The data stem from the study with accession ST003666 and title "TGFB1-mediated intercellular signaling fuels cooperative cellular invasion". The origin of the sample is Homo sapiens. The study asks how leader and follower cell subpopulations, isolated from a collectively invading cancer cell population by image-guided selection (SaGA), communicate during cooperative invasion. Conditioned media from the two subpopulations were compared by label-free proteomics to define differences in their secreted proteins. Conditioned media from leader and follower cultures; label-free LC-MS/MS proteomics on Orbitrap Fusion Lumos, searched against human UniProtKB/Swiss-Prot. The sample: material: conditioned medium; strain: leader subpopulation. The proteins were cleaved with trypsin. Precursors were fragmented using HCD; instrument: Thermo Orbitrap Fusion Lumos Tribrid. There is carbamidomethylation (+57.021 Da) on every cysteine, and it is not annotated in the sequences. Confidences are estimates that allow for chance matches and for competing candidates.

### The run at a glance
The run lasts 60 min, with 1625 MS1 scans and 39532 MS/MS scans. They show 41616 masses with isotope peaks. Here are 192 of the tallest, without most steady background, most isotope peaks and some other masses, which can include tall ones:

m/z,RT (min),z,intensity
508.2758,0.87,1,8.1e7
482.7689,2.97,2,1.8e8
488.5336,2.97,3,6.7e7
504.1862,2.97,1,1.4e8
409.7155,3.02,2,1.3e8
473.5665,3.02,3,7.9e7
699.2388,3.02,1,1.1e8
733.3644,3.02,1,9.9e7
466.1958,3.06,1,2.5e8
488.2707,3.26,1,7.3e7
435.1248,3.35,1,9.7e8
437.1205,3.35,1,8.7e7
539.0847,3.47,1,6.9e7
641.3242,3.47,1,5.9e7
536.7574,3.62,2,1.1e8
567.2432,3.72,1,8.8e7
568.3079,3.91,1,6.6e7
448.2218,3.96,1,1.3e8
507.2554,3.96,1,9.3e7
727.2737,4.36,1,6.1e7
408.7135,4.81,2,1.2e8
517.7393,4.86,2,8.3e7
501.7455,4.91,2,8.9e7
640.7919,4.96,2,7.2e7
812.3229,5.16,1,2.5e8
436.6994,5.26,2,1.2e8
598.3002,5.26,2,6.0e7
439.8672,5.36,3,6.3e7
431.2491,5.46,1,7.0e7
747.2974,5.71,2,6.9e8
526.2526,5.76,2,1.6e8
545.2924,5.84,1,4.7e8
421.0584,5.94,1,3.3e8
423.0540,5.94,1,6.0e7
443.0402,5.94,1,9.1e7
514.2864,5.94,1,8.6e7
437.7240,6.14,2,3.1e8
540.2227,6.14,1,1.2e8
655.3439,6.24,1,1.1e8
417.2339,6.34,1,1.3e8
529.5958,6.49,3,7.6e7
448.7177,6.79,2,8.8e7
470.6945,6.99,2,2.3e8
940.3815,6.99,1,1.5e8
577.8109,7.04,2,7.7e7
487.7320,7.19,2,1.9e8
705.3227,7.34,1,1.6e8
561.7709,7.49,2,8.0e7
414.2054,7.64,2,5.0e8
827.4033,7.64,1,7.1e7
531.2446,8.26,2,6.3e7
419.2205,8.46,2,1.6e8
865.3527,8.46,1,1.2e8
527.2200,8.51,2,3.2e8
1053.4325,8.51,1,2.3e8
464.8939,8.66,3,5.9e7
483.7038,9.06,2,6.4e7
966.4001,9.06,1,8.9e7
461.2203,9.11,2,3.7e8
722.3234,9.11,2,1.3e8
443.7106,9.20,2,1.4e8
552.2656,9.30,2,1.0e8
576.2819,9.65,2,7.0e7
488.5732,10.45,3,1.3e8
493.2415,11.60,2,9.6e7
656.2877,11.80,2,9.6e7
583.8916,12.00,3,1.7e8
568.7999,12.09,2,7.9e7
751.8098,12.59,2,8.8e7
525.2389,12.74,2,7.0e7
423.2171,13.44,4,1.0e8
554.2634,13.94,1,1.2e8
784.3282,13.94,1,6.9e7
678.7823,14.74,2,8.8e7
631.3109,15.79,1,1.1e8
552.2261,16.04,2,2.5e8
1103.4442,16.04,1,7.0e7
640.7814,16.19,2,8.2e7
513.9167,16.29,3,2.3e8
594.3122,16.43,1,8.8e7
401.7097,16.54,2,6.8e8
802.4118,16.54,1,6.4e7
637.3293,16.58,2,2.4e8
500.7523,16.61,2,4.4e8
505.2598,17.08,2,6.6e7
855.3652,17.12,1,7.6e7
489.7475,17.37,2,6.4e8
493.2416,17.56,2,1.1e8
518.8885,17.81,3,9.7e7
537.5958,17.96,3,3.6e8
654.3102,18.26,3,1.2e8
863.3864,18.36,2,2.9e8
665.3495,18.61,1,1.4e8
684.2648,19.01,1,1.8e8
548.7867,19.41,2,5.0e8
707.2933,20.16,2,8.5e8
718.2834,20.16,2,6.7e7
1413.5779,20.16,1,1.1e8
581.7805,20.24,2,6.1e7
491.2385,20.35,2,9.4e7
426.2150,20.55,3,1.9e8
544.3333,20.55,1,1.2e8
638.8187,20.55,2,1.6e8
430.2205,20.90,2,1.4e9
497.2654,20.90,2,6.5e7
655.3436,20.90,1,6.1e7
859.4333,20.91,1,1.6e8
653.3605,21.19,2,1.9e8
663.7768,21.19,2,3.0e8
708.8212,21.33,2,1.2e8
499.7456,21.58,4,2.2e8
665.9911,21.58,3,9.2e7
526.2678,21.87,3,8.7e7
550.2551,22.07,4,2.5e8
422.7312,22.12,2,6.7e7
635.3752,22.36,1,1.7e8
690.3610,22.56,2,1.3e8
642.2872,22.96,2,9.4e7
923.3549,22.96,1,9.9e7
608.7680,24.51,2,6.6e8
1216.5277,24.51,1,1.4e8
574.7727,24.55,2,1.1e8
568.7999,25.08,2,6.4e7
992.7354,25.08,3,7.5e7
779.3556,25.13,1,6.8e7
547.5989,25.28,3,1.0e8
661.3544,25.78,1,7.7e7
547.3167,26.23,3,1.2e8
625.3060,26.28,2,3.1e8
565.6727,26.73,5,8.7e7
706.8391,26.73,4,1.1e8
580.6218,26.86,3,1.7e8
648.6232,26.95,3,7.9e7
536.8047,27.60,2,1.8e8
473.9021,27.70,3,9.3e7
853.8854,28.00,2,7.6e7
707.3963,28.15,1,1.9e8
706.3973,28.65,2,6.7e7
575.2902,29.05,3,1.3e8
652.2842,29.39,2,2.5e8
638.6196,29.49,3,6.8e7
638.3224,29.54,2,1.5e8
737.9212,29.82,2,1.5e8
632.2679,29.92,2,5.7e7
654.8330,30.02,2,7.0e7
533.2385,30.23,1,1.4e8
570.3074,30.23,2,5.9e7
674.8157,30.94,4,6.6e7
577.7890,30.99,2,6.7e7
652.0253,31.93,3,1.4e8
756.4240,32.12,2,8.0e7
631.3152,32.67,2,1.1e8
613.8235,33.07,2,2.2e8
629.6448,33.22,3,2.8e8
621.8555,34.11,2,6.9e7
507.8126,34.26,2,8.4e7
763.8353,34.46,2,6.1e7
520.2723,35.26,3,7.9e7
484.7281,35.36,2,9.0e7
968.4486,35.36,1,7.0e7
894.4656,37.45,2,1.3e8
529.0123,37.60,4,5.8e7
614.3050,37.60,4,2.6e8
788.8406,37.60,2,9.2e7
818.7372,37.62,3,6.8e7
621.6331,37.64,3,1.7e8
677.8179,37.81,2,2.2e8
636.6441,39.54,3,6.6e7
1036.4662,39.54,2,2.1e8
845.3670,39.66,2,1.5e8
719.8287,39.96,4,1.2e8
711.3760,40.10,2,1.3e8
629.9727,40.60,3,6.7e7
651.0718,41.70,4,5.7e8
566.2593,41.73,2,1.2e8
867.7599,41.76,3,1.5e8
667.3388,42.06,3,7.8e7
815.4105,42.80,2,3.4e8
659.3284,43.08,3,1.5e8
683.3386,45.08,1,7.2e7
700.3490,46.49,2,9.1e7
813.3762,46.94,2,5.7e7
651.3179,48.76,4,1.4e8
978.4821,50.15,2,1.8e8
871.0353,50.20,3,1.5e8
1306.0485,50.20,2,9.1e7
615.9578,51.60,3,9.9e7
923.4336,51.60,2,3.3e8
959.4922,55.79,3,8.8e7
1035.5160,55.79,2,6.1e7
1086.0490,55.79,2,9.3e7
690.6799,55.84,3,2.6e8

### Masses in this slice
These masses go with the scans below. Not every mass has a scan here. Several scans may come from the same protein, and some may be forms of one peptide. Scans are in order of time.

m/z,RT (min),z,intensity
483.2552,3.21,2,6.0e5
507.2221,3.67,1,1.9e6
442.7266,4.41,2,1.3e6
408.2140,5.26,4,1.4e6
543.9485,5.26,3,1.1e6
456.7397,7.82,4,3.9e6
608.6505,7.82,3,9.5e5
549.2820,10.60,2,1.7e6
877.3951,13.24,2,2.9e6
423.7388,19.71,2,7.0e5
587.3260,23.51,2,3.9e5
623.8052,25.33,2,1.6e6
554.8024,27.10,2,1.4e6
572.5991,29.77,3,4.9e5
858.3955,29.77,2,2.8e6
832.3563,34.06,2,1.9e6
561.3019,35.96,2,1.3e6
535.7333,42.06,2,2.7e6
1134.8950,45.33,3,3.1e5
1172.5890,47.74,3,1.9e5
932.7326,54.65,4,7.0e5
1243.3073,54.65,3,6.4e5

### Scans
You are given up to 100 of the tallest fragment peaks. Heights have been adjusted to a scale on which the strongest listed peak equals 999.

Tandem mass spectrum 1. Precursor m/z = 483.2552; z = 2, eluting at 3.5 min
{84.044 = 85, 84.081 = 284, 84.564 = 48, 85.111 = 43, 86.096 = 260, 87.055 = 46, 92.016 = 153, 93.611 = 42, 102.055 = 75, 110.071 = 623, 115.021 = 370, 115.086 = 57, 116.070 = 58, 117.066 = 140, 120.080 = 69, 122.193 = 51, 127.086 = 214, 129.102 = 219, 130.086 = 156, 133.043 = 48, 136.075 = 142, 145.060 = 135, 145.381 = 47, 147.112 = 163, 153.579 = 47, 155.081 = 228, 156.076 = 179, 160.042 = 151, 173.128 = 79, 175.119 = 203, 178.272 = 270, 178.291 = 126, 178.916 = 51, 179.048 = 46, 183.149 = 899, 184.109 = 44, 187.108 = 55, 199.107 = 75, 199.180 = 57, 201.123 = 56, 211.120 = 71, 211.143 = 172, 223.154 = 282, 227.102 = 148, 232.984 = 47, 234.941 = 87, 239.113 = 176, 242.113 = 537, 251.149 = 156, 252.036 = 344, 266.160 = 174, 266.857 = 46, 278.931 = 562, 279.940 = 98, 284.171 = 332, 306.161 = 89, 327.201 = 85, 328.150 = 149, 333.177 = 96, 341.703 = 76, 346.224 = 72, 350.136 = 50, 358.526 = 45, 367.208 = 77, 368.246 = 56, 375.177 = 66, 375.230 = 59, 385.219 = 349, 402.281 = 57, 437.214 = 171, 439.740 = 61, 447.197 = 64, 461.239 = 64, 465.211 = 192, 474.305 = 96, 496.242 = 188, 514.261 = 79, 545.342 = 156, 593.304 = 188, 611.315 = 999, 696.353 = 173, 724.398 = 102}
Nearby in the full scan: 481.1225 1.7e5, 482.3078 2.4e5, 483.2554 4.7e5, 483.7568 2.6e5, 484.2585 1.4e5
Ranked matches: {"SGPLPETHK": "99%"}
Source protein: Neurosecretory protein VGF (VGF, O15240)
Peaks accounted for:
m/z 147.11: y1
m/z 284.17: y2
m/z 385.22: y3
m/z 514.26: y4
m/z 611.32: y5
m/z 306.16: y5²⁺
m/z 724.40: y6
m/z 439.74: y8²⁺
m/z 145.06: b2
m/z 242.11: b3
m/z 129.10: y1-H2O
m/z 130.09: y1-NH3
m/z 266.16: y2-H2O
m/z 367.21: y3-H2O
m/z 593.30: y5-H2O
m/z 117.07: a2
m/z 328.15: int(PET)
m/z 465.21: int(PETH)
m/z 84.04: imm(E-H2O)
m/z 84.08: imm(K-NH3)
m/z 86.10: imm(L/I)
m/z 102.06: imm(E)
m/z 110.07: imm(H)

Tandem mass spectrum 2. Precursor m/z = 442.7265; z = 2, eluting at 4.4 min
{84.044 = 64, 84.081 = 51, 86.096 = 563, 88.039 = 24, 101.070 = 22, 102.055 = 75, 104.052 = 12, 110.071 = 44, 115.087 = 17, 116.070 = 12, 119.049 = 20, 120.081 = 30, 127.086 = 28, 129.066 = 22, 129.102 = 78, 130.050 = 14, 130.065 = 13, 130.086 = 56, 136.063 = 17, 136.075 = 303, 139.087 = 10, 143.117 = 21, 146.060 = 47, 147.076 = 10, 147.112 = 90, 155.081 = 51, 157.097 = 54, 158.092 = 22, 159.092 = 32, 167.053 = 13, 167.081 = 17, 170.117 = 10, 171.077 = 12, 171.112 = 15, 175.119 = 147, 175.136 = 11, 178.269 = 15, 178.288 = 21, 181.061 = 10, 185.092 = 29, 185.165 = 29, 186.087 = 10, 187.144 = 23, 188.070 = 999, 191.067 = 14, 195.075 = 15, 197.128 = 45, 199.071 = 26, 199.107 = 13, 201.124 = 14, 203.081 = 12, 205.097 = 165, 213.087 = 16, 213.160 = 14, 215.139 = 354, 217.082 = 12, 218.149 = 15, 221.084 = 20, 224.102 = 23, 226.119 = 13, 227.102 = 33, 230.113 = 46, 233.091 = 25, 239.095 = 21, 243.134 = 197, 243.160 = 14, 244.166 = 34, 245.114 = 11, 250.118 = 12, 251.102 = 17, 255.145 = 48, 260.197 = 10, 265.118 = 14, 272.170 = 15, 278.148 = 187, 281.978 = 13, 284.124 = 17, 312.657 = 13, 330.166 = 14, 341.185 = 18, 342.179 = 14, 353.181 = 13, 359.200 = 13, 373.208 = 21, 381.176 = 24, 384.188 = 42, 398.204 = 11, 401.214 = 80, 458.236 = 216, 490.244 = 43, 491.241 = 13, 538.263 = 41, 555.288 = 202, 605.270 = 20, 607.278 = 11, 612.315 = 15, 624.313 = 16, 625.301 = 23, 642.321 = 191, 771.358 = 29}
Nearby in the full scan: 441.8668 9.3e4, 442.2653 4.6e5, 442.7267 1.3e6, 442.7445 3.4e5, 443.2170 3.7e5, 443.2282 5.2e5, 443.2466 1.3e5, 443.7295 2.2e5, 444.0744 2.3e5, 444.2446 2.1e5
Ranked matches: {"LESPGPER": "99%"}
Source protein: Neurosecretory protein VGF (VGF, O15240)
Peaks accounted for:
m/z 175.12: y1
m/z 401.21: y3
m/z 458.24: y4
m/z 555.29: y5
m/z 278.15: y5²⁺
m/z 642.32: y6
m/z 771.36: y7
m/z 243.13: b2
m/z 330.17: b3
m/z 158.09: y1-NH3
m/z 384.19: y3-NH3
m/z 538.26: y5-NH3
m/z 624.31: y6-H2O
m/z 312.66: y6-H2O²⁺
m/z 215.14: a2
m/z 127.09: int(PG-CO)
m/z 155.08: int(PG)
m/z 157.10: int(SP-CO)
m/z 167.08: int(SP-H2O)
m/z 185.09: int(SP)
m/z 199.07: int(ES-H2O)
m/z 199.11: int(PE-CO)
m/z 217.08: int(ES)
m/z 227.10: int(PE)
m/z 284.12: int(GPE)
m/z 381.18: int(PGPE)
m/z 84.04: imm(E-H2O)
m/z 86.10: imm(L/I)
m/z 102.06: imm(E)

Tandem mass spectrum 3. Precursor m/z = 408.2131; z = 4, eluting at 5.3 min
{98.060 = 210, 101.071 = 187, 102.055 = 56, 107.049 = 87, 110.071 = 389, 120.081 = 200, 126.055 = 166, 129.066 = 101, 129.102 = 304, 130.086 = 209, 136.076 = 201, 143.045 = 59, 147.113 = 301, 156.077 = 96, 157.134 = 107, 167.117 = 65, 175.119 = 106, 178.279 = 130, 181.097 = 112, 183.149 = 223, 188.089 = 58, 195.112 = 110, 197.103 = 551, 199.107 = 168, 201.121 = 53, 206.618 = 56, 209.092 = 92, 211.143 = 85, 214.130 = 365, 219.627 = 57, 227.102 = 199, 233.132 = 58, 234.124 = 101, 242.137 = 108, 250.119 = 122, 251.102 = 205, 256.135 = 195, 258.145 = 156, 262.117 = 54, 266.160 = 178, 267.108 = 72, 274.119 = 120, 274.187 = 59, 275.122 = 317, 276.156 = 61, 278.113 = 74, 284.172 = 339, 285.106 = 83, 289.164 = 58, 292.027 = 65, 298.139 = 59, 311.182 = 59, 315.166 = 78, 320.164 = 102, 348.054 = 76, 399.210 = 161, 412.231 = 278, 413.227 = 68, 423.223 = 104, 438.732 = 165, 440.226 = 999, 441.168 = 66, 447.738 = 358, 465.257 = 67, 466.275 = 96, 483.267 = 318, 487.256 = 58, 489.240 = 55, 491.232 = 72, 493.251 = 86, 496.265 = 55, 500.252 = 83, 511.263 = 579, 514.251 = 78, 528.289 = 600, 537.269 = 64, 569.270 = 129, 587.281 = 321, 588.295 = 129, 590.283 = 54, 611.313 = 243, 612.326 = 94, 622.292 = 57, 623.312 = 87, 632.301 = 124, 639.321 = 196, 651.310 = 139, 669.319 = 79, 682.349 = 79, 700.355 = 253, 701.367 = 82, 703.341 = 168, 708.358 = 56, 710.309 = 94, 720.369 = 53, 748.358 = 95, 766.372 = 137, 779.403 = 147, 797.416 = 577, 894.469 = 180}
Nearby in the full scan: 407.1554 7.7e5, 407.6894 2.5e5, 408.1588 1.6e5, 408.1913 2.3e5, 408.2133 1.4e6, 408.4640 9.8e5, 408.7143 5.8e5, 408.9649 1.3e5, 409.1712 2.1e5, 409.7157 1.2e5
Ranked matches: {"GRPEAQPPPLSSEHK": "99%"}
Source protein: Neurosecretory protein VGF (VGF, O15240)
Peaks accounted for:
m/z 147.11: y1
m/z 284.17: y2
m/z 500.25: y4
m/z 587.28: y5
m/z 234.12: y6³⁺
m/z 797.42: y7
m/z 399.21: y7²⁺
m/z 894.47: y8
m/z 447.74: y8²⁺
m/z 496.27: y9²⁺
m/z 214.13: b2
m/z 311.18: b3
m/z 440.23: b4
m/z 511.26: b5
m/z 256.14: b5²⁺
m/z 639.32: b6
m/z 320.16: b6²⁺
m/z 129.10: y1-H2O
m/z 130.09: y1-NH3
m/z 266.16: y2-H2O
m/z 569.27: y5-H2O
m/z 682.35: y6-H2O
m/z 779.40: y7-H2O
m/z 438.73: y8-H2O²⁺
m/z 487.26: y9-H2O²⁺
m/z 197.10: b2-NH3
m/z 493.25: b5-H2O
m/z 622.29: b6-NH3
m/z 412.23: a4
m/z 483.27: a5
m/z 167.12: int(PP-CO)
m/z 183.15: int(PL-CO)
m/z 195.11: int(PP)
m/z 199.11: int(PE-CO)
m/z 201.12: int(LS)
m/z 209.09: int(PE-H2O)
m/z 211.14: int(PL)
m/z 227.10: int(PE)
m/z 267.11: int(EH)
m/z 298.14: int(PEA)
m/z 514.25: int(PLSSE)
m/z 651.31: int(PLSSEH)
m/z 101.07: imm(Q)
m/z 102.06: imm(E)
m/z 110.07: imm(H)

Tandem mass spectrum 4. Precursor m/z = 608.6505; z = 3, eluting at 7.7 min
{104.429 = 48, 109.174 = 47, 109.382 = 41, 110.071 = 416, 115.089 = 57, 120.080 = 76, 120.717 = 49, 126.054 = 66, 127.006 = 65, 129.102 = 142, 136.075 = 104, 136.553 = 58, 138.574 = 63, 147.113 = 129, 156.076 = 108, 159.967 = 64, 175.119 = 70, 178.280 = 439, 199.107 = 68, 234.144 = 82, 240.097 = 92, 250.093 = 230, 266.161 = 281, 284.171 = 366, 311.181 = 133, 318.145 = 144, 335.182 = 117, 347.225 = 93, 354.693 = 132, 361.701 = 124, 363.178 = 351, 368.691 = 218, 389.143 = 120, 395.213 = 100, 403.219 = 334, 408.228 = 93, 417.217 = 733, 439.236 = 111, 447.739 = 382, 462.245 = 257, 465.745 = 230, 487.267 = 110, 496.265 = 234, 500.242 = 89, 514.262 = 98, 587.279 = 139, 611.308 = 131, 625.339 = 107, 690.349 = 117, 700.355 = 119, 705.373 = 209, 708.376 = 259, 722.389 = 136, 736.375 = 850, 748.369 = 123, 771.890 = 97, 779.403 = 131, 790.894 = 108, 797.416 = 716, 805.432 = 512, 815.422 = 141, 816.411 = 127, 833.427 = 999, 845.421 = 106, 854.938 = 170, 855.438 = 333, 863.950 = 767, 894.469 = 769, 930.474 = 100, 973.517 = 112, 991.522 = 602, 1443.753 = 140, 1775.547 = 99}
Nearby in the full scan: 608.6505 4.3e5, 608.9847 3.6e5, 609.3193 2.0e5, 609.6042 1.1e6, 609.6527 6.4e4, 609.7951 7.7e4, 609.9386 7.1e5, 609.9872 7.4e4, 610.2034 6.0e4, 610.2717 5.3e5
Against scan 3, this peptide measures about 194.11 Da heavier. The peaks in common include that scan's y1, y2, y4, y5, y7, y8, y8²⁺ and y9²⁺. Shifted by that mass, divided by the ion's charge: that scan's b5 to 705.37 (b7 here), b6 to 833.43 (b8 here), b6²⁺ to 417.22 (b8²⁺ here).
Ranked matches: {"PPGRPEAQPPPLSSEHK": "99%"}
Source protein: Neurosecretory protein VGF (VGF, O15240)
Peaks accounted for:
m/z 147.11: y1
m/z 284.17: y2
m/z 500.24: y4
m/z 587.28: y5
m/z 700.36: y6
m/z 797.42: y7
m/z 894.47: y8
m/z 447.74: y8²⁺
m/z 991.52: y9
m/z 496.27: y9²⁺
m/z 815.42: y15²⁺
m/z 863.95: y16²⁺
m/z 705.37: b7
m/z 833.43: b8
m/z 417.22: b8²⁺
m/z 930.47: b9
m/z 465.75: b9²⁺
m/z 129.10: y1-H2O
m/z 266.16: y2-H2O
m/z 779.40: y7-H2O
m/z 973.52: y9-H2O
m/z 854.94: y16-H2O²⁺
m/z 855.44: y16-NH3²⁺
m/z 805.43: a8
m/z 311.18: int(PGR)
m/z 611.31: int(PPLSSE)
m/z 110.07: imm(H)

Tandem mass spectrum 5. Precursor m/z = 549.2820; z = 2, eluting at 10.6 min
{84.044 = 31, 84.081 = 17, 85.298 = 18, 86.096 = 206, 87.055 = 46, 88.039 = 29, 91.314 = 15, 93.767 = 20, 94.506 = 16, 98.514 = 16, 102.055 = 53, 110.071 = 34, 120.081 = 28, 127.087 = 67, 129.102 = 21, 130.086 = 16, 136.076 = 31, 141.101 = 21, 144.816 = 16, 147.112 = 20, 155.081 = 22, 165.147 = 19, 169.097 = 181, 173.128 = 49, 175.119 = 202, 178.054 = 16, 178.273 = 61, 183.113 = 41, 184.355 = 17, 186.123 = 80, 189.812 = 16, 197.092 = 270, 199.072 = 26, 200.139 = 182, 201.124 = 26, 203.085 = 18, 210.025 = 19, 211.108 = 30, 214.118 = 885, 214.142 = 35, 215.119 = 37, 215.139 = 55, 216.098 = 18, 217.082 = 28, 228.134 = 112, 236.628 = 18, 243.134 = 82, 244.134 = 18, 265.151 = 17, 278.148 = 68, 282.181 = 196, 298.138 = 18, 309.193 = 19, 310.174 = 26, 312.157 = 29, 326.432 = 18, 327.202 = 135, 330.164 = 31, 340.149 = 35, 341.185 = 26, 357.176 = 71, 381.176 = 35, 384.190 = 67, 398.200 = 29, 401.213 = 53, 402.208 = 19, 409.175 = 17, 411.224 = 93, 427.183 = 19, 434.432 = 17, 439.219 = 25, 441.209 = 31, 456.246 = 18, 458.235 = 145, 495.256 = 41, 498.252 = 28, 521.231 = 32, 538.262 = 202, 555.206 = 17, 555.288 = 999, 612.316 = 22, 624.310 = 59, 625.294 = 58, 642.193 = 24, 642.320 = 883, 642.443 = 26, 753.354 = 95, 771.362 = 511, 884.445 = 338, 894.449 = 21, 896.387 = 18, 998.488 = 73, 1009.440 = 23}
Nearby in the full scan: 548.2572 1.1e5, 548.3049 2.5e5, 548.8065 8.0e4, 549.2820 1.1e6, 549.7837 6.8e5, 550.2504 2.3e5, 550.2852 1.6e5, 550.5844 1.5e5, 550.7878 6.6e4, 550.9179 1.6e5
Relative to scan 2, this peptide measures about 213.11 Da heavier. Shared peaks include scan 2's y1, y3, y4, y5, y5²⁺, y6 and y7. Moved by the same mass: scan 2's b2 to 456.25 (b4 here).
Ranked matches: {"VNLESPGPER": "99%"}
Source protein: Neurosecretory protein VGF (VGF, O15240)
Peaks accounted for:
m/z 175.12: y1
m/z 401.21: y3
m/z 458.24: y4
m/z 555.29: y5
m/z 278.15: y5²⁺
m/z 642.32: y6
m/z 771.36: y7
m/z 884.45: y8
m/z 998.49: y9
m/z 214.12: b2
m/z 327.20: b3
m/z 456.25: b4
m/z 384.19: y3-NH3
m/z 441.21: y4-NH3
m/z 538.26: y5-NH3
m/z 624.31: y6-H2O
m/z 625.29: y6-NH3
m/z 753.35: y7-H2O
m/z 197.09: b2-NH3
m/z 309.19: b3-H2O
m/z 310.17: b3-NH3
m/z 439.22: b4-NH3
m/z 186.12: a2
m/z 127.09: int(PG-CO)
m/z 155.08: int(PG)
m/z 199.07: int(ES-H2O)
m/z 200.14: int(NL-CO)
m/z 215.14: int(LE-CO)
m/z 217.08: int(ES)
m/z 228.13: int(NL)
m/z 243.13: int(LE)
m/z 312.16: int(LES-H2O)
m/z 330.16: int(LES)
m/z 357.18: int(NLE)
m/z 381.18: int(PGPE)
m/z 84.04: imm(E-H2O)
m/z 86.10: imm(L/I)
m/z 87.06: imm(N)
m/z 102.06: imm(E)

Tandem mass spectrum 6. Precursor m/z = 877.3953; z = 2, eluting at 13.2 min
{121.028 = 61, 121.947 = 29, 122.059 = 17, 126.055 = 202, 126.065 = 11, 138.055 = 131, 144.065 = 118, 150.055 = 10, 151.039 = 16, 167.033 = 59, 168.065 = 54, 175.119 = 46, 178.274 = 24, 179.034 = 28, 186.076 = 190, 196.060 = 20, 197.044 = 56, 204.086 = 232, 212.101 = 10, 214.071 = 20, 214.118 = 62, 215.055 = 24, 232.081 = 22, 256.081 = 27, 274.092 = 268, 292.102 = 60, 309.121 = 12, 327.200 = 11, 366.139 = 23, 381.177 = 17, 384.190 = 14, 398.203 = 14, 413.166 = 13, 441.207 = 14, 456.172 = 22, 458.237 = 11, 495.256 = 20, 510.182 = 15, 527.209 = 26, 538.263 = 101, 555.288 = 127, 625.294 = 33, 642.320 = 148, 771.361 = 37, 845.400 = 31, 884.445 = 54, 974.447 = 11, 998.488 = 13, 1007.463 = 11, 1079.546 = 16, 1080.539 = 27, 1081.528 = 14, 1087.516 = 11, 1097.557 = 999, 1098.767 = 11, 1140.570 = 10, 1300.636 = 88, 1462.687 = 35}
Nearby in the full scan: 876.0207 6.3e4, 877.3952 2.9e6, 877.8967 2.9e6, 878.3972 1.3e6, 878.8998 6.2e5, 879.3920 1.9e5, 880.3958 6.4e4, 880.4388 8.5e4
Ranked matches: {"VNLES(O-HexNAc1Hex1NeuAc1)PGPER": "90%"}
Source protein: Neurosecretory protein VGF (VGF, O15240)
Peaks accounted for:
m/z 175.12: y1
m/z 458.24: y4
m/z 555.29: y5
m/z 642.32: y6
m/z 771.36: y7
m/z 884.45: y8
m/z 998.49: y9
m/z 214.12: b2
m/z 327.20: b3
m/z 384.19: y3-NH3
m/z 441.21: y4-NH3
m/z 538.26: y5-NH3
m/z 625.29: y6-NH3
m/z 138.06: HexNAc fragment oxonium
m/z 144.07: HexNAc fragment oxonium
m/z 168.07: HexNAc-2H2O oxonium
m/z 186.08: HexNAc-H2O oxonium
m/z 204.09: HexNAc oxonium
m/z 274.09: NeuAc-H2O oxonium
m/z 292.10: NeuAc oxonium
m/z 366.14: HexHexNAc oxonium
m/z 1097.56: Y0
m/z 1300.64: Y1
m/z 381.18: int(PGPE)

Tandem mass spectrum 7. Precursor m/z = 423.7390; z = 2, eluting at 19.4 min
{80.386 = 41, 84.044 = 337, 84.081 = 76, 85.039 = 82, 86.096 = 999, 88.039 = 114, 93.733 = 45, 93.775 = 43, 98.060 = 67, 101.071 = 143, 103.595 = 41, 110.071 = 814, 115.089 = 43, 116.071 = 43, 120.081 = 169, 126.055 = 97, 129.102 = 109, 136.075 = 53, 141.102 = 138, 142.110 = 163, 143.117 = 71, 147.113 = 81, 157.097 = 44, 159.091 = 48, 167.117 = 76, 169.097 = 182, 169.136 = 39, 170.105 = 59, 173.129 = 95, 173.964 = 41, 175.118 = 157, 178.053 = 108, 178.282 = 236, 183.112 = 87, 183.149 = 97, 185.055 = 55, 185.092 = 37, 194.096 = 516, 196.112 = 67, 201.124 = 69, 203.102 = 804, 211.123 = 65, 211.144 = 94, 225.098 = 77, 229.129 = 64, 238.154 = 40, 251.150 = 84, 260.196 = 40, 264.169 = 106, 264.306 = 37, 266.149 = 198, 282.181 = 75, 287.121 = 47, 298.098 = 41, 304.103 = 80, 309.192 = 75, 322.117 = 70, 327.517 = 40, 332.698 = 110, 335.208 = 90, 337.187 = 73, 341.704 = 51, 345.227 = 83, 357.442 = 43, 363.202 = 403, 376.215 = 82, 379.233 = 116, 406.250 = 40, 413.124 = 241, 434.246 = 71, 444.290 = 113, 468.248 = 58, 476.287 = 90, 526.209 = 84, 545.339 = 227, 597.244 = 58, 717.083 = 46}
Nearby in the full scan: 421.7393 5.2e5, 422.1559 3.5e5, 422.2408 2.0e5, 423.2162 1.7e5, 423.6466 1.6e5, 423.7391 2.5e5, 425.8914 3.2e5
Ranked matches: {"APLPPPAPS": "90%"}
Source protein: Neurosecretory protein VGF (VGF, O15240) (or a close relative)
Peaks accounted for:
m/z 203.10: y2
m/z 468.25: y5
m/z 169.10: b2
m/z 282.18: b3
m/z 379.23: b4
m/z 476.29: b5
m/z 88.04: y1-H2O
m/z 185.09: y2-H2O
m/z 264.17: b3-H2O
m/z 141.10: a2
m/z 266.15: int(PPA)
m/z 363.20: int(PPPA)
m/z 86.10: imm(L/I)

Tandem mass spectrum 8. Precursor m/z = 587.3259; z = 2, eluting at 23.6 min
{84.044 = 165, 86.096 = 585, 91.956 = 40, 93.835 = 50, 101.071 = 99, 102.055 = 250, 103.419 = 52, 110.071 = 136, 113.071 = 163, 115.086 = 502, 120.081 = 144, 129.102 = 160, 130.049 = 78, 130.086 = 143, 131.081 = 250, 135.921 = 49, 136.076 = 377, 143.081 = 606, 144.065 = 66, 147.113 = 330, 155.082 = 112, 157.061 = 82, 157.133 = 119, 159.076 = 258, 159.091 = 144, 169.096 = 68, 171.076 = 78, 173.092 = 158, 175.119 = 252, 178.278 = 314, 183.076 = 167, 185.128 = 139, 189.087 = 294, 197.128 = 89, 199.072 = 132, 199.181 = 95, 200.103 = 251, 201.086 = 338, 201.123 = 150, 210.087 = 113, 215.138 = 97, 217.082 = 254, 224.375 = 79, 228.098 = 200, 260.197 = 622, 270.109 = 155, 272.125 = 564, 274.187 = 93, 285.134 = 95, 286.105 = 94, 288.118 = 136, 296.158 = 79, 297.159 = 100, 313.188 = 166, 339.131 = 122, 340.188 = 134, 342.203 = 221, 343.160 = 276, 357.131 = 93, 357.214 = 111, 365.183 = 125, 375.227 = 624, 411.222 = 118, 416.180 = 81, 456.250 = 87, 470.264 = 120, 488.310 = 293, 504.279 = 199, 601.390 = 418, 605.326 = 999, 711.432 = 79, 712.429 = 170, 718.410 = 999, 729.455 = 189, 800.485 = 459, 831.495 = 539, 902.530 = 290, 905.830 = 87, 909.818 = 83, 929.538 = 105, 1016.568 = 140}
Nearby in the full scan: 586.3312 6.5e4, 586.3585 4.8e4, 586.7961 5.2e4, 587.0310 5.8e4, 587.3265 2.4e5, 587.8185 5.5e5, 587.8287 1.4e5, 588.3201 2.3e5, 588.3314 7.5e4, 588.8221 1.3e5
Ranked matches: {"AAEALLTETVR": "99%"}
Source protein: Neurosecretory protein VGF (VGF, O15240)
Peaks accounted for:
m/z 175.12: y1
m/z 274.19: y2
m/z 504.28: y4
m/z 605.33: y5
m/z 718.41: y6
m/z 831.50: y7
m/z 902.53: y8
m/z 143.08: b2
m/z 272.13: b3
m/z 343.16: b4
m/z 456.25: b5
m/z 115.09: a2
m/z 84.04: imm(E-H2O)
m/z 86.10: imm(L/I)
m/z 102.06: imm(E)

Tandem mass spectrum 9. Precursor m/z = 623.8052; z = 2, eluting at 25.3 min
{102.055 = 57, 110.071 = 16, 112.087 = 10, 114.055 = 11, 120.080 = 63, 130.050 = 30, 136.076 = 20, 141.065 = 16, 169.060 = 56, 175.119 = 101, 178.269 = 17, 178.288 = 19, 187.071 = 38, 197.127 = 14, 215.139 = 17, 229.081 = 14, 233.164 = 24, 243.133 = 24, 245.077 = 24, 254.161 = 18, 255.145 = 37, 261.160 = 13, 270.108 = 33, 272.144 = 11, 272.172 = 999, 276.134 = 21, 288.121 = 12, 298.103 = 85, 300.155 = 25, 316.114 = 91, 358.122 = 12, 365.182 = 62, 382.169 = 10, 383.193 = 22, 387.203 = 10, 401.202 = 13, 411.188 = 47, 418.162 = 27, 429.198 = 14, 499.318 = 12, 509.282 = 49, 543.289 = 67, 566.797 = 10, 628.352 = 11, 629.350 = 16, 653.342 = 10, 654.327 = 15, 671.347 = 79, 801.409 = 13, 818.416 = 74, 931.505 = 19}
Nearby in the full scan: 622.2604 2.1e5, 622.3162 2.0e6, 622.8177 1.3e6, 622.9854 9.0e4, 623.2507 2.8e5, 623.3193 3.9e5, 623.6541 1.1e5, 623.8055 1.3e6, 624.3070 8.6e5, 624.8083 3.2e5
Ranked matches: {"EGELFQGVDPR": "99%"}
Source protein: Neurosecretory protein VGF (VGF, O15240)
Peaks accounted for:
m/z 175.12: y1
m/z 272.17: y2
m/z 387.20: y3
m/z 543.29: y5
m/z 272.14: y5²⁺
m/z 671.35: y6
m/z 818.42: y7
m/z 931.51: y8
m/z 187.07: b2
m/z 316.11: b3
m/z 429.20: b4
m/z 254.16: y2-H2O
m/z 255.15: y2-NH3
m/z 653.34: y6-H2O
m/z 654.33: y6-NH3
m/z 401.20: y7-NH3²⁺
m/z 169.06: b2-H2O
m/z 298.10: b3-H2O
m/z 411.19: b4-H2O
m/z 102.06: a1
m/z 288.12: a3
m/z 215.14: int(EL-CO)
m/z 233.16: int(LF-CO)
m/z 243.13: int(EL)
m/z 261.16: int(LF)
m/z 276.13: int(FQ)
m/z 300.16: int(GEL)
m/z 112.09: imm(R-NH3)
m/z 120.08: imm(F)

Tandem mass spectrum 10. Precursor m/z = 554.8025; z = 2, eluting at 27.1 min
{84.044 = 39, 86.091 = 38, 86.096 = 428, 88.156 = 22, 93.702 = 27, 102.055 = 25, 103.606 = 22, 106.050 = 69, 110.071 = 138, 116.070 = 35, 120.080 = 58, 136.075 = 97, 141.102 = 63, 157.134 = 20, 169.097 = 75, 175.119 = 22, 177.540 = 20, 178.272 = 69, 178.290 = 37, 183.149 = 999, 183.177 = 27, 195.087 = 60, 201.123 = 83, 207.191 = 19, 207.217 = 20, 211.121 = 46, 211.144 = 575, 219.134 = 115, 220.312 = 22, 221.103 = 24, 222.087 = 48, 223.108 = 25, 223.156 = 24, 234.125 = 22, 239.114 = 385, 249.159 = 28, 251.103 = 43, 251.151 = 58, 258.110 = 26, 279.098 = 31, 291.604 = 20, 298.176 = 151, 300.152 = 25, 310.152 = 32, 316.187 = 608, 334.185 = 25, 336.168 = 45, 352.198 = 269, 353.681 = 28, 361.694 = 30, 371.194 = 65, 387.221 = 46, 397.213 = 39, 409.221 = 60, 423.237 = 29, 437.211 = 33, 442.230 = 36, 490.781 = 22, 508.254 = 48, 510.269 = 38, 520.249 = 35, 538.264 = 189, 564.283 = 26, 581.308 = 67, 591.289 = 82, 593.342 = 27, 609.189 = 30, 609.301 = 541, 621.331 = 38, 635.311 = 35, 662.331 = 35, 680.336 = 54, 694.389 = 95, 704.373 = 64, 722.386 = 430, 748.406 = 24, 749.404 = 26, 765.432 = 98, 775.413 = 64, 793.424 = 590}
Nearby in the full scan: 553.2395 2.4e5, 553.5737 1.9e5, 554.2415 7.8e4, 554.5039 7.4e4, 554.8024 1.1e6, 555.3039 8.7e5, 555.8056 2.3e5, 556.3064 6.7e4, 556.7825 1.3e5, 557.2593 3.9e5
Ranked matches: {"THLGEALAPLS": "99%"}
Source protein: Neurosecretory protein VGF (VGF, O15240)
Peaks accounted for:
m/z 106.05: y1
m/z 219.13: y2
m/z 316.19: y3
m/z 387.22: y4
m/z 239.11: b2
m/z 352.20: b3
m/z 409.22: b4
m/z 538.26: b5
m/z 609.30: b6
m/z 722.39: b7
m/z 361.69: b7²⁺
m/z 793.42: b8
m/z 397.21: b8²⁺
m/z 201.12: y2-H2O
m/z 298.18: y3-H2O
m/z 221.10: b2-H2O
m/z 334.19: b3-H2O
m/z 520.25: b5-H2O
m/z 591.29: b6-H2O
m/z 704.37: b7-H2O
m/z 775.41: b8-H2O
m/z 211.12: a2
m/z 510.27: a5
m/z 581.31: a6
m/z 694.39: a7
m/z 765.43: a8
m/z 141.10: int(AP-CO)
m/z 169.10: int(AP)
m/z 183.15: int(PL-CO)
m/z 211.14: int(PL)
m/z 223.16: int(HL-CO)
m/z 251.15: int(HL)
m/z 258.11: int(GEA)
m/z 371.19: int(LGEA)
m/z 437.21: int(HLGE)
m/z 84.04: imm(E-H2O)
m/z 86.10: imm(L/I)
m/z 102.06: imm(E)
m/z 110.07: imm(H)

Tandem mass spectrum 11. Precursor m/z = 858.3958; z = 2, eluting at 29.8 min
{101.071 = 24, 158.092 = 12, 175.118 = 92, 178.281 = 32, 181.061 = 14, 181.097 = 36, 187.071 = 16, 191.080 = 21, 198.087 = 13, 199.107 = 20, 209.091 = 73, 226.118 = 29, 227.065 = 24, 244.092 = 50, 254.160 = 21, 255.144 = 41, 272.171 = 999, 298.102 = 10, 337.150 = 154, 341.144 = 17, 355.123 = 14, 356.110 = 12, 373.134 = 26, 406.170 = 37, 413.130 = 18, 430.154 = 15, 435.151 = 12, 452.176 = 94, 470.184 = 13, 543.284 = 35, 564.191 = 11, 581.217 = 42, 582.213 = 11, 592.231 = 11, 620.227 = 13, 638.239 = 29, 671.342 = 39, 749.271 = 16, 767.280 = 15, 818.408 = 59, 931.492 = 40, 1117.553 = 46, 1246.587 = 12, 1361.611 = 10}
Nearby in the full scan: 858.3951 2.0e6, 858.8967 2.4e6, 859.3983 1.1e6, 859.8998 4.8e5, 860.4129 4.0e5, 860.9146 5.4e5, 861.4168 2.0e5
Compared with scan 9, the neutral mass is about 469.18 Da heavier. The peaks in common include scan 9's y1, y2, y5, y6, y7 and y8.
Ranked matches: {"EPQDEGELFQGVDPR": "99%"}
Source protein: Neurosecretory protein VGF (VGF, O15240)
Peaks accounted for:
m/z 175.12: y1
m/z 272.17: y2
m/z 543.28: y5
m/z 671.34: y6
m/z 818.41: y7
m/z 931.49: y8
m/z 1117.55: y10
m/z 1246.59: y11
m/z 1361.61: y12
m/z 470.18: b4
m/z 158.09: y1-NH3
m/z 254.16: y2-H2O
m/z 255.14: y2-NH3
m/z 209.09: b2-H2O
m/z 337.15: b3-H2O
m/z 452.18: b4-H2O
m/z 581.22: b5-H2O
m/z 638.24: b6-H2O
m/z 767.28: b7-H2O
m/z 199.11: a2
m/z 187.07: int(EG)
m/z 226.12: int(PQ)
m/z 244.09: int(QD)
m/z 341.14: int(PQD)
m/z 355.12: int(QDE-H2O)
m/z 373.13: int(QDE)
m/z 430.15: int(QDEG)
m/z 101.07: imm(Q)

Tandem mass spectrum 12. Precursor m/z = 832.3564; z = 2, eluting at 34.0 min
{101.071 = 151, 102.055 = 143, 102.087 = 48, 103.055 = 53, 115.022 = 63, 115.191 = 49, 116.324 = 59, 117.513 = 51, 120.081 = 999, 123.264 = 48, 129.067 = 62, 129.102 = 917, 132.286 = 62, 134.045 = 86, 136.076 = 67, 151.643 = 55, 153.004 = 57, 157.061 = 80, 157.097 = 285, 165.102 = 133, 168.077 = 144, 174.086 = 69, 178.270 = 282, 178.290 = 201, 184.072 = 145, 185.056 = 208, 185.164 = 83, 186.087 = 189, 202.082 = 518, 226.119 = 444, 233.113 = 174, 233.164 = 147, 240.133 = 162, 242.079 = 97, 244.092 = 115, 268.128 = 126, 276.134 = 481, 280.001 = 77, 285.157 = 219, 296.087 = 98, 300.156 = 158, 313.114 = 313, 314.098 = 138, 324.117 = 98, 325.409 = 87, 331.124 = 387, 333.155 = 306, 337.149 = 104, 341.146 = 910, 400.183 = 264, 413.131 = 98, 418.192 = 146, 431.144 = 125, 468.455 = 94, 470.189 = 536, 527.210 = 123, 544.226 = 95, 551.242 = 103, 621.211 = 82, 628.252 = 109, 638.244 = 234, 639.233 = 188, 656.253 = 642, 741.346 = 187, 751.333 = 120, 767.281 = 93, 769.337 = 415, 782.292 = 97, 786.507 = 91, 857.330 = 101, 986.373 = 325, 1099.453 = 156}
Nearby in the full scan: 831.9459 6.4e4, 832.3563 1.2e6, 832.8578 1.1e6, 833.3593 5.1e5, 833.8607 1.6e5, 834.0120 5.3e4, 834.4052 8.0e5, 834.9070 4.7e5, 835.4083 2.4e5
Ranked matches: {"NSEPQDEGELFQGVD": "99%"}
Source protein: Neurosecretory protein VGF (VGF, O15240)
Peaks accounted for:
m/z 134.05: y1
m/z 233.11: y2
m/z 418.19: y4
m/z 202.08: b2
m/z 331.12: b3
m/z 857.33: b8
m/z 986.37: b9
m/z 1099.45: b10
m/z 400.18: y4-H2O
m/z 184.07: b2-H2O
m/z 185.06: b2-NH3
m/z 313.11: b3-H2O
m/z 314.10: b3-NH3
m/z 782.29: b7-H2O
m/z 174.09: a2
m/z 285.16: int(QGV)
m/z 300.16: int(GEL)
m/z 333.16: int(FQG)
m/z 341.15: int(PQD)
m/z 431.14: int(DEGE)
m/z 470.19: int(EPQD)
m/z 527.21: int(PQDEG)
m/z 656.25: int(PQDEGE)
m/z 101.07: imm(Q)
m/z 102.06: imm(E)
m/z 120.08: imm(F)

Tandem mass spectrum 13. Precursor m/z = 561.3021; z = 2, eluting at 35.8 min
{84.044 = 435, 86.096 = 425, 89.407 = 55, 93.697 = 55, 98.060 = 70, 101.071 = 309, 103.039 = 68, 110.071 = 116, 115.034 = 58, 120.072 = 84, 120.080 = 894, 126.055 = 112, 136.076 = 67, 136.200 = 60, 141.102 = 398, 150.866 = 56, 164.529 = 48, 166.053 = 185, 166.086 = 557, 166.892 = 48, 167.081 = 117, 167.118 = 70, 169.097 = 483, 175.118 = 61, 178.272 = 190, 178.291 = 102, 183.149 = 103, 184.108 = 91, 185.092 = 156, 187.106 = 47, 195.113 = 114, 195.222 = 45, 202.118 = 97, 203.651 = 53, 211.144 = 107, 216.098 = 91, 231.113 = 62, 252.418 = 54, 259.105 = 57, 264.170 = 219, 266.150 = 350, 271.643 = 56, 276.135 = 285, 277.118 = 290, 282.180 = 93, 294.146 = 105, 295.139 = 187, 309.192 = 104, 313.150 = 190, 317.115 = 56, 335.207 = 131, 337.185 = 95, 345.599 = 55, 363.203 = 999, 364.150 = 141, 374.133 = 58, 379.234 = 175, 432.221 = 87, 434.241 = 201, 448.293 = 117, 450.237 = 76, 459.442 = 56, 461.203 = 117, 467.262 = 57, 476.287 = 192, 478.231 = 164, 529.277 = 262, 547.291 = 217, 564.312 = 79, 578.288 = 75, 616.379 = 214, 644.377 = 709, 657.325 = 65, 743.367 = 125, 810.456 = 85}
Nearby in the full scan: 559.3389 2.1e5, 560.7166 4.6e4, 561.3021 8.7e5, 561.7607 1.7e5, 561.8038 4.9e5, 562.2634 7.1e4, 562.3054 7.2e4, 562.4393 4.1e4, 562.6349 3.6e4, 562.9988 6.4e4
Compared with scan 7, the neutral mass is about 275.13 Da heavier. The peaks in common include that scan's b2, b3, b4 and b5. Shifted by that mass: that scan's y2 to 478.23 (y4 here), y5 to 743.37 (y7 here).
Ranked matches: {"APLPPPAPSQF": "99%"}
Source protein: Neurosecretory protein VGF (VGF, O15240)
Peaks accounted for:
m/z 166.09: y1
m/z 294.15: y2
m/z 478.23: y4
m/z 743.37: y7
m/z 169.10: b2
m/z 282.18: b3
m/z 379.23: b4
m/z 476.29: b5
m/z 644.38: b7
m/z 276.14: y2-H2O
m/z 277.12: y2-NH3
m/z 364.15: y3-NH3
m/z 461.20: y4-NH3
m/z 264.17: b3-H2O
m/z 810.46: b9-H2O
m/z 141.10: a2
m/z 448.29: a5
m/z 616.38: a7
m/z 167.08: int(PS-H2O)
m/z 167.12: int(PP-CO)
m/z 183.15: int(PL-CO)
m/z 185.09: int(PS)
m/z 195.11: int(PP)
m/z 211.14: int(PL)
m/z 216.10: int(SQ)
m/z 266.15: int(PPA)
m/z 295.14: int(PSQ-H2O)
m/z 313.15: int(PSQ)
m/z 363.20: int(PPPA)
m/z 450.24: int(PPAPS)
m/z 547.29: int(PPPAPS)
m/z 84.04: imm(Q-NH3)
m/z 86.10: imm(L/I)
m/z 101.07: imm(Q)
m/z 120.08: imm(F)

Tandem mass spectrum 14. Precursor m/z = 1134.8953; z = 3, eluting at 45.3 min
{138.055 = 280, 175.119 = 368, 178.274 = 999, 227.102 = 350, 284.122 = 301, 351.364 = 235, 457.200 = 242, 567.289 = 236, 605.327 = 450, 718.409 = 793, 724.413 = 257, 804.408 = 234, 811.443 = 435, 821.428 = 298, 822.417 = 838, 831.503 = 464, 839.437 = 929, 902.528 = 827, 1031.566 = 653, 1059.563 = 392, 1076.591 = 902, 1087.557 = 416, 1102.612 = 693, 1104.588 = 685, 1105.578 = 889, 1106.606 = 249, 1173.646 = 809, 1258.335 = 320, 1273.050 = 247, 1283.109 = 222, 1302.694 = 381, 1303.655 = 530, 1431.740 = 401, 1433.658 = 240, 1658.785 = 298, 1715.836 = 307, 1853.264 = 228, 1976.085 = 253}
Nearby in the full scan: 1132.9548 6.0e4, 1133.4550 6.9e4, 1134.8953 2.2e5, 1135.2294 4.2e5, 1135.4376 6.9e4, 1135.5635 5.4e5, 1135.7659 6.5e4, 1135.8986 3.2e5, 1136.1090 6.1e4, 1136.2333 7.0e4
Relative to scan 8, the neutral mass is about 2229.03 Da heavier. The peaks in common include that scan's y1, y5, y6, y7 and y8.
Ranked matches: {"QALDRPASPPAPSGSQQGPEEEAAEALLTETVR": "90%"}
Source protein: Neurosecretory protein VGF (VGF, O15240)
Peaks accounted for:
m/z 175.12: y1
m/z 605.33: y5
m/z 718.41: y6
m/z 831.50: y7
m/z 902.53: y8
m/z 1031.57: y9
m/z 1102.61: y10
m/z 1173.65: y11
m/z 1302.69: y12
m/z 1431.74: y13
m/z 839.44: b8
m/z 1104.59: b11
m/z 567.29: b5-NH3
m/z 821.43: b8-H2O
m/z 822.42: b8-NH3
m/z 1087.56: b11-NH3
m/z 811.44: a8
m/z 1076.59: a11
m/z 227.10: int(PE)
m/z 284.12: int(GPE)

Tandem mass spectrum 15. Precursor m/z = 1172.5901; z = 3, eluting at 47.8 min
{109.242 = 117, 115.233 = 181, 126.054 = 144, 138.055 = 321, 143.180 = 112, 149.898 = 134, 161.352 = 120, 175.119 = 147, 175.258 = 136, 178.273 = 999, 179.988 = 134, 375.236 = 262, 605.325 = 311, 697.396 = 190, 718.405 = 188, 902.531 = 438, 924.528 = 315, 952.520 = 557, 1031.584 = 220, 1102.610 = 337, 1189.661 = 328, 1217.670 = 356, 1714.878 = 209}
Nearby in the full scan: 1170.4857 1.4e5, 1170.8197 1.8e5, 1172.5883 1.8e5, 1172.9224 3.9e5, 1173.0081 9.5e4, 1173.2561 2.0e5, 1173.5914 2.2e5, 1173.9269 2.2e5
Against scan 14, this peptide measures about 113.08 Da heavier. Recurring here: that scan's y1, y5, y6, y8, y9 and y10. Moved by the same mass: scan 14's b8 to 952.52 (b9 here), b11 to 1217.67 (b12 here).
Ranked matches: {"LQALDRPASPPAPSGSQQGPEEEAAEALLTETVR": "90%"}
Source protein: Neurosecretory protein VGF (VGF, O15240)
Peaks accounted for:
m/z 175.12: y1
m/z 375.24: y3
m/z 605.33: y5
m/z 718.41: y6
m/z 902.53: y8
m/z 1031.58: y9
m/z 1102.61: y10
m/z 697.40: b6
m/z 952.52: b9
m/z 1217.67: b12
m/z 924.53: a9

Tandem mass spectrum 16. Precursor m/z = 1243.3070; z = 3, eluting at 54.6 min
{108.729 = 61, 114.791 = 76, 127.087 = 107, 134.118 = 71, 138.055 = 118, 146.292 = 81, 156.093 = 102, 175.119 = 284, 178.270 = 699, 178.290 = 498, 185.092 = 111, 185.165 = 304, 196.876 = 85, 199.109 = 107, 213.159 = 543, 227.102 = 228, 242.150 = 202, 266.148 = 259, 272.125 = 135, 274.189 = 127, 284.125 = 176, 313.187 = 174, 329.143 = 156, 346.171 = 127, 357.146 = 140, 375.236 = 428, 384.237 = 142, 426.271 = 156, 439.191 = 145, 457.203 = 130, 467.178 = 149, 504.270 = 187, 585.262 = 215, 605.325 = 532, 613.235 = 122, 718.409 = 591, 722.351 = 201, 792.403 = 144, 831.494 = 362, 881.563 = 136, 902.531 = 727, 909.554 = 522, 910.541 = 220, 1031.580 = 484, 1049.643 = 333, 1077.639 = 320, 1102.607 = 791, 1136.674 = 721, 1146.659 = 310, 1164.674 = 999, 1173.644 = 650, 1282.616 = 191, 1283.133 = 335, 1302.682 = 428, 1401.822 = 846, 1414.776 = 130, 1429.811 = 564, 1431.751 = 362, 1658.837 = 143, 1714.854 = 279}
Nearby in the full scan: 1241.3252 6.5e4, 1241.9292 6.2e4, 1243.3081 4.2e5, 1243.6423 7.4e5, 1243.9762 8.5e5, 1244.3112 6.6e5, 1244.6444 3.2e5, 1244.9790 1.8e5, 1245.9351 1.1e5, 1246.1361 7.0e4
Relative to scan 15, the neutral mass is about 212.15 Da heavier. Shared peaks include scan 15's y1, y3, y5, y6, y8, y9 and y10. Shifted by that mass: scan 15's b6 to 909.55 (b8 here), b9 to 1164.67 (b11 here), b12 to 1429.81 (b14 here).
Ranked matches: {"VLLQALDRPASPPAPSGSQQGPEEEAAEALLTETVR": "99%"}
Source protein: Neurosecretory protein VGF (VGF, O15240)
Peaks accounted for:
m/z 175.12: y1
m/z 274.19: y2
m/z 375.24: y3
m/z 504.27: y4
m/z 605.33: y5
m/z 718.41: y6
m/z 831.49: y7
m/z 902.53: y8
m/z 1031.58: y9
m/z 1102.61: y10
m/z 1173.64: y11
m/z 1302.68: y12
m/z 1431.75: y13
m/z 1714.85: y16
m/z 1282.62: y25²⁺
m/z 213.16: b2
m/z 909.55: b8
m/z 1077.64: b10
m/z 1164.67: b11
m/z 1429.81: b14
m/z 1146.66: b11-H2O
m/z 185.17: a2
m/z 1049.64: a10
m/z 1136.67: a11
m/z 1401.82: a14
m/z 185.09: int(SP)
m/z 199.11: int(PE-CO)
m/z 227.10: int(PE)
m/z 242.15: int(LQ)
m/z 266.15: int(PPA)
m/z 272.13: int(EAA)
m/z 284.13: int(GPE)
m/z 313.19: int(LQA)
m/z 329.14: int(PSGS)
m/z 426.27: int(LLQA)
m/z 457.20: int(PSGSQ)
m/z 585.26: int(PSGSQQ)

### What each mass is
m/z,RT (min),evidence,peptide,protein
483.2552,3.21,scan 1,SGPLPETHK,VGF
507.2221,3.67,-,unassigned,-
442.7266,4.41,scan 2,LESPGPER,VGF
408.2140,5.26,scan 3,GRPEAQPPPLSSEHK,VGF
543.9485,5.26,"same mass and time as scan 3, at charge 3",GRPEAQPPPLSSEHK,VGF
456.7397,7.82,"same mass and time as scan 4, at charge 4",PPGRPEAQPPPLSSEHK,VGF
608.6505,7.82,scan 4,PPGRPEAQPPPLSSEHK,VGF
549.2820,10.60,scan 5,VNLESPGPER,VGF
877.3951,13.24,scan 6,VNLES(O-HexNAc1Hex1NeuAc1)PGPER,VGF
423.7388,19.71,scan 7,APLPPPAPS,VGF (or a close relative)
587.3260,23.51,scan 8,AAEALLTETVR,VGF
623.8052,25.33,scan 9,EGELFQGVDPR,VGF
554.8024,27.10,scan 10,THLGEALAPLS,VGF
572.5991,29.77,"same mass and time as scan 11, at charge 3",EPQDEGELFQGVDPR,VGF
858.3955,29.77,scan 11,EPQDEGELFQGVDPR,VGF
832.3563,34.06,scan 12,NSEPQDEGELFQGVD,VGF
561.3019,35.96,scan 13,APLPPPAPSQF,VGF
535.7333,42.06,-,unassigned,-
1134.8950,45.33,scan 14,QALDRPASPPAPSGSQQGPEEEAAEALLTETVR,VGF
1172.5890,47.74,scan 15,LQALDRPASPPAPSGSQQGPEEEAAEALLTETVR,VGF
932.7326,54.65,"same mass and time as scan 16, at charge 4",VLLQALDRPASPPAPSGSQQGPEEEAAEALLTETVR,VGF
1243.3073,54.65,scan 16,VLLQALDRPASPPAPSGSQQGPEEEAAEALLTETVR,VGF

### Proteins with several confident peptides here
- Scans 1, 2, 3, 4, 5, 6, 7, 8, 9, 10, 11, 12, 13, 14, 15 and 16: 15 peptides of Neurosecretory protein VGF (VGF, O15240). These scans cover residues 24-40, 64-80, 85-120, 195-204, 221-231, 238-246 and 256-266 of its 615 residues. 1 of the peptides could also come from a close relative.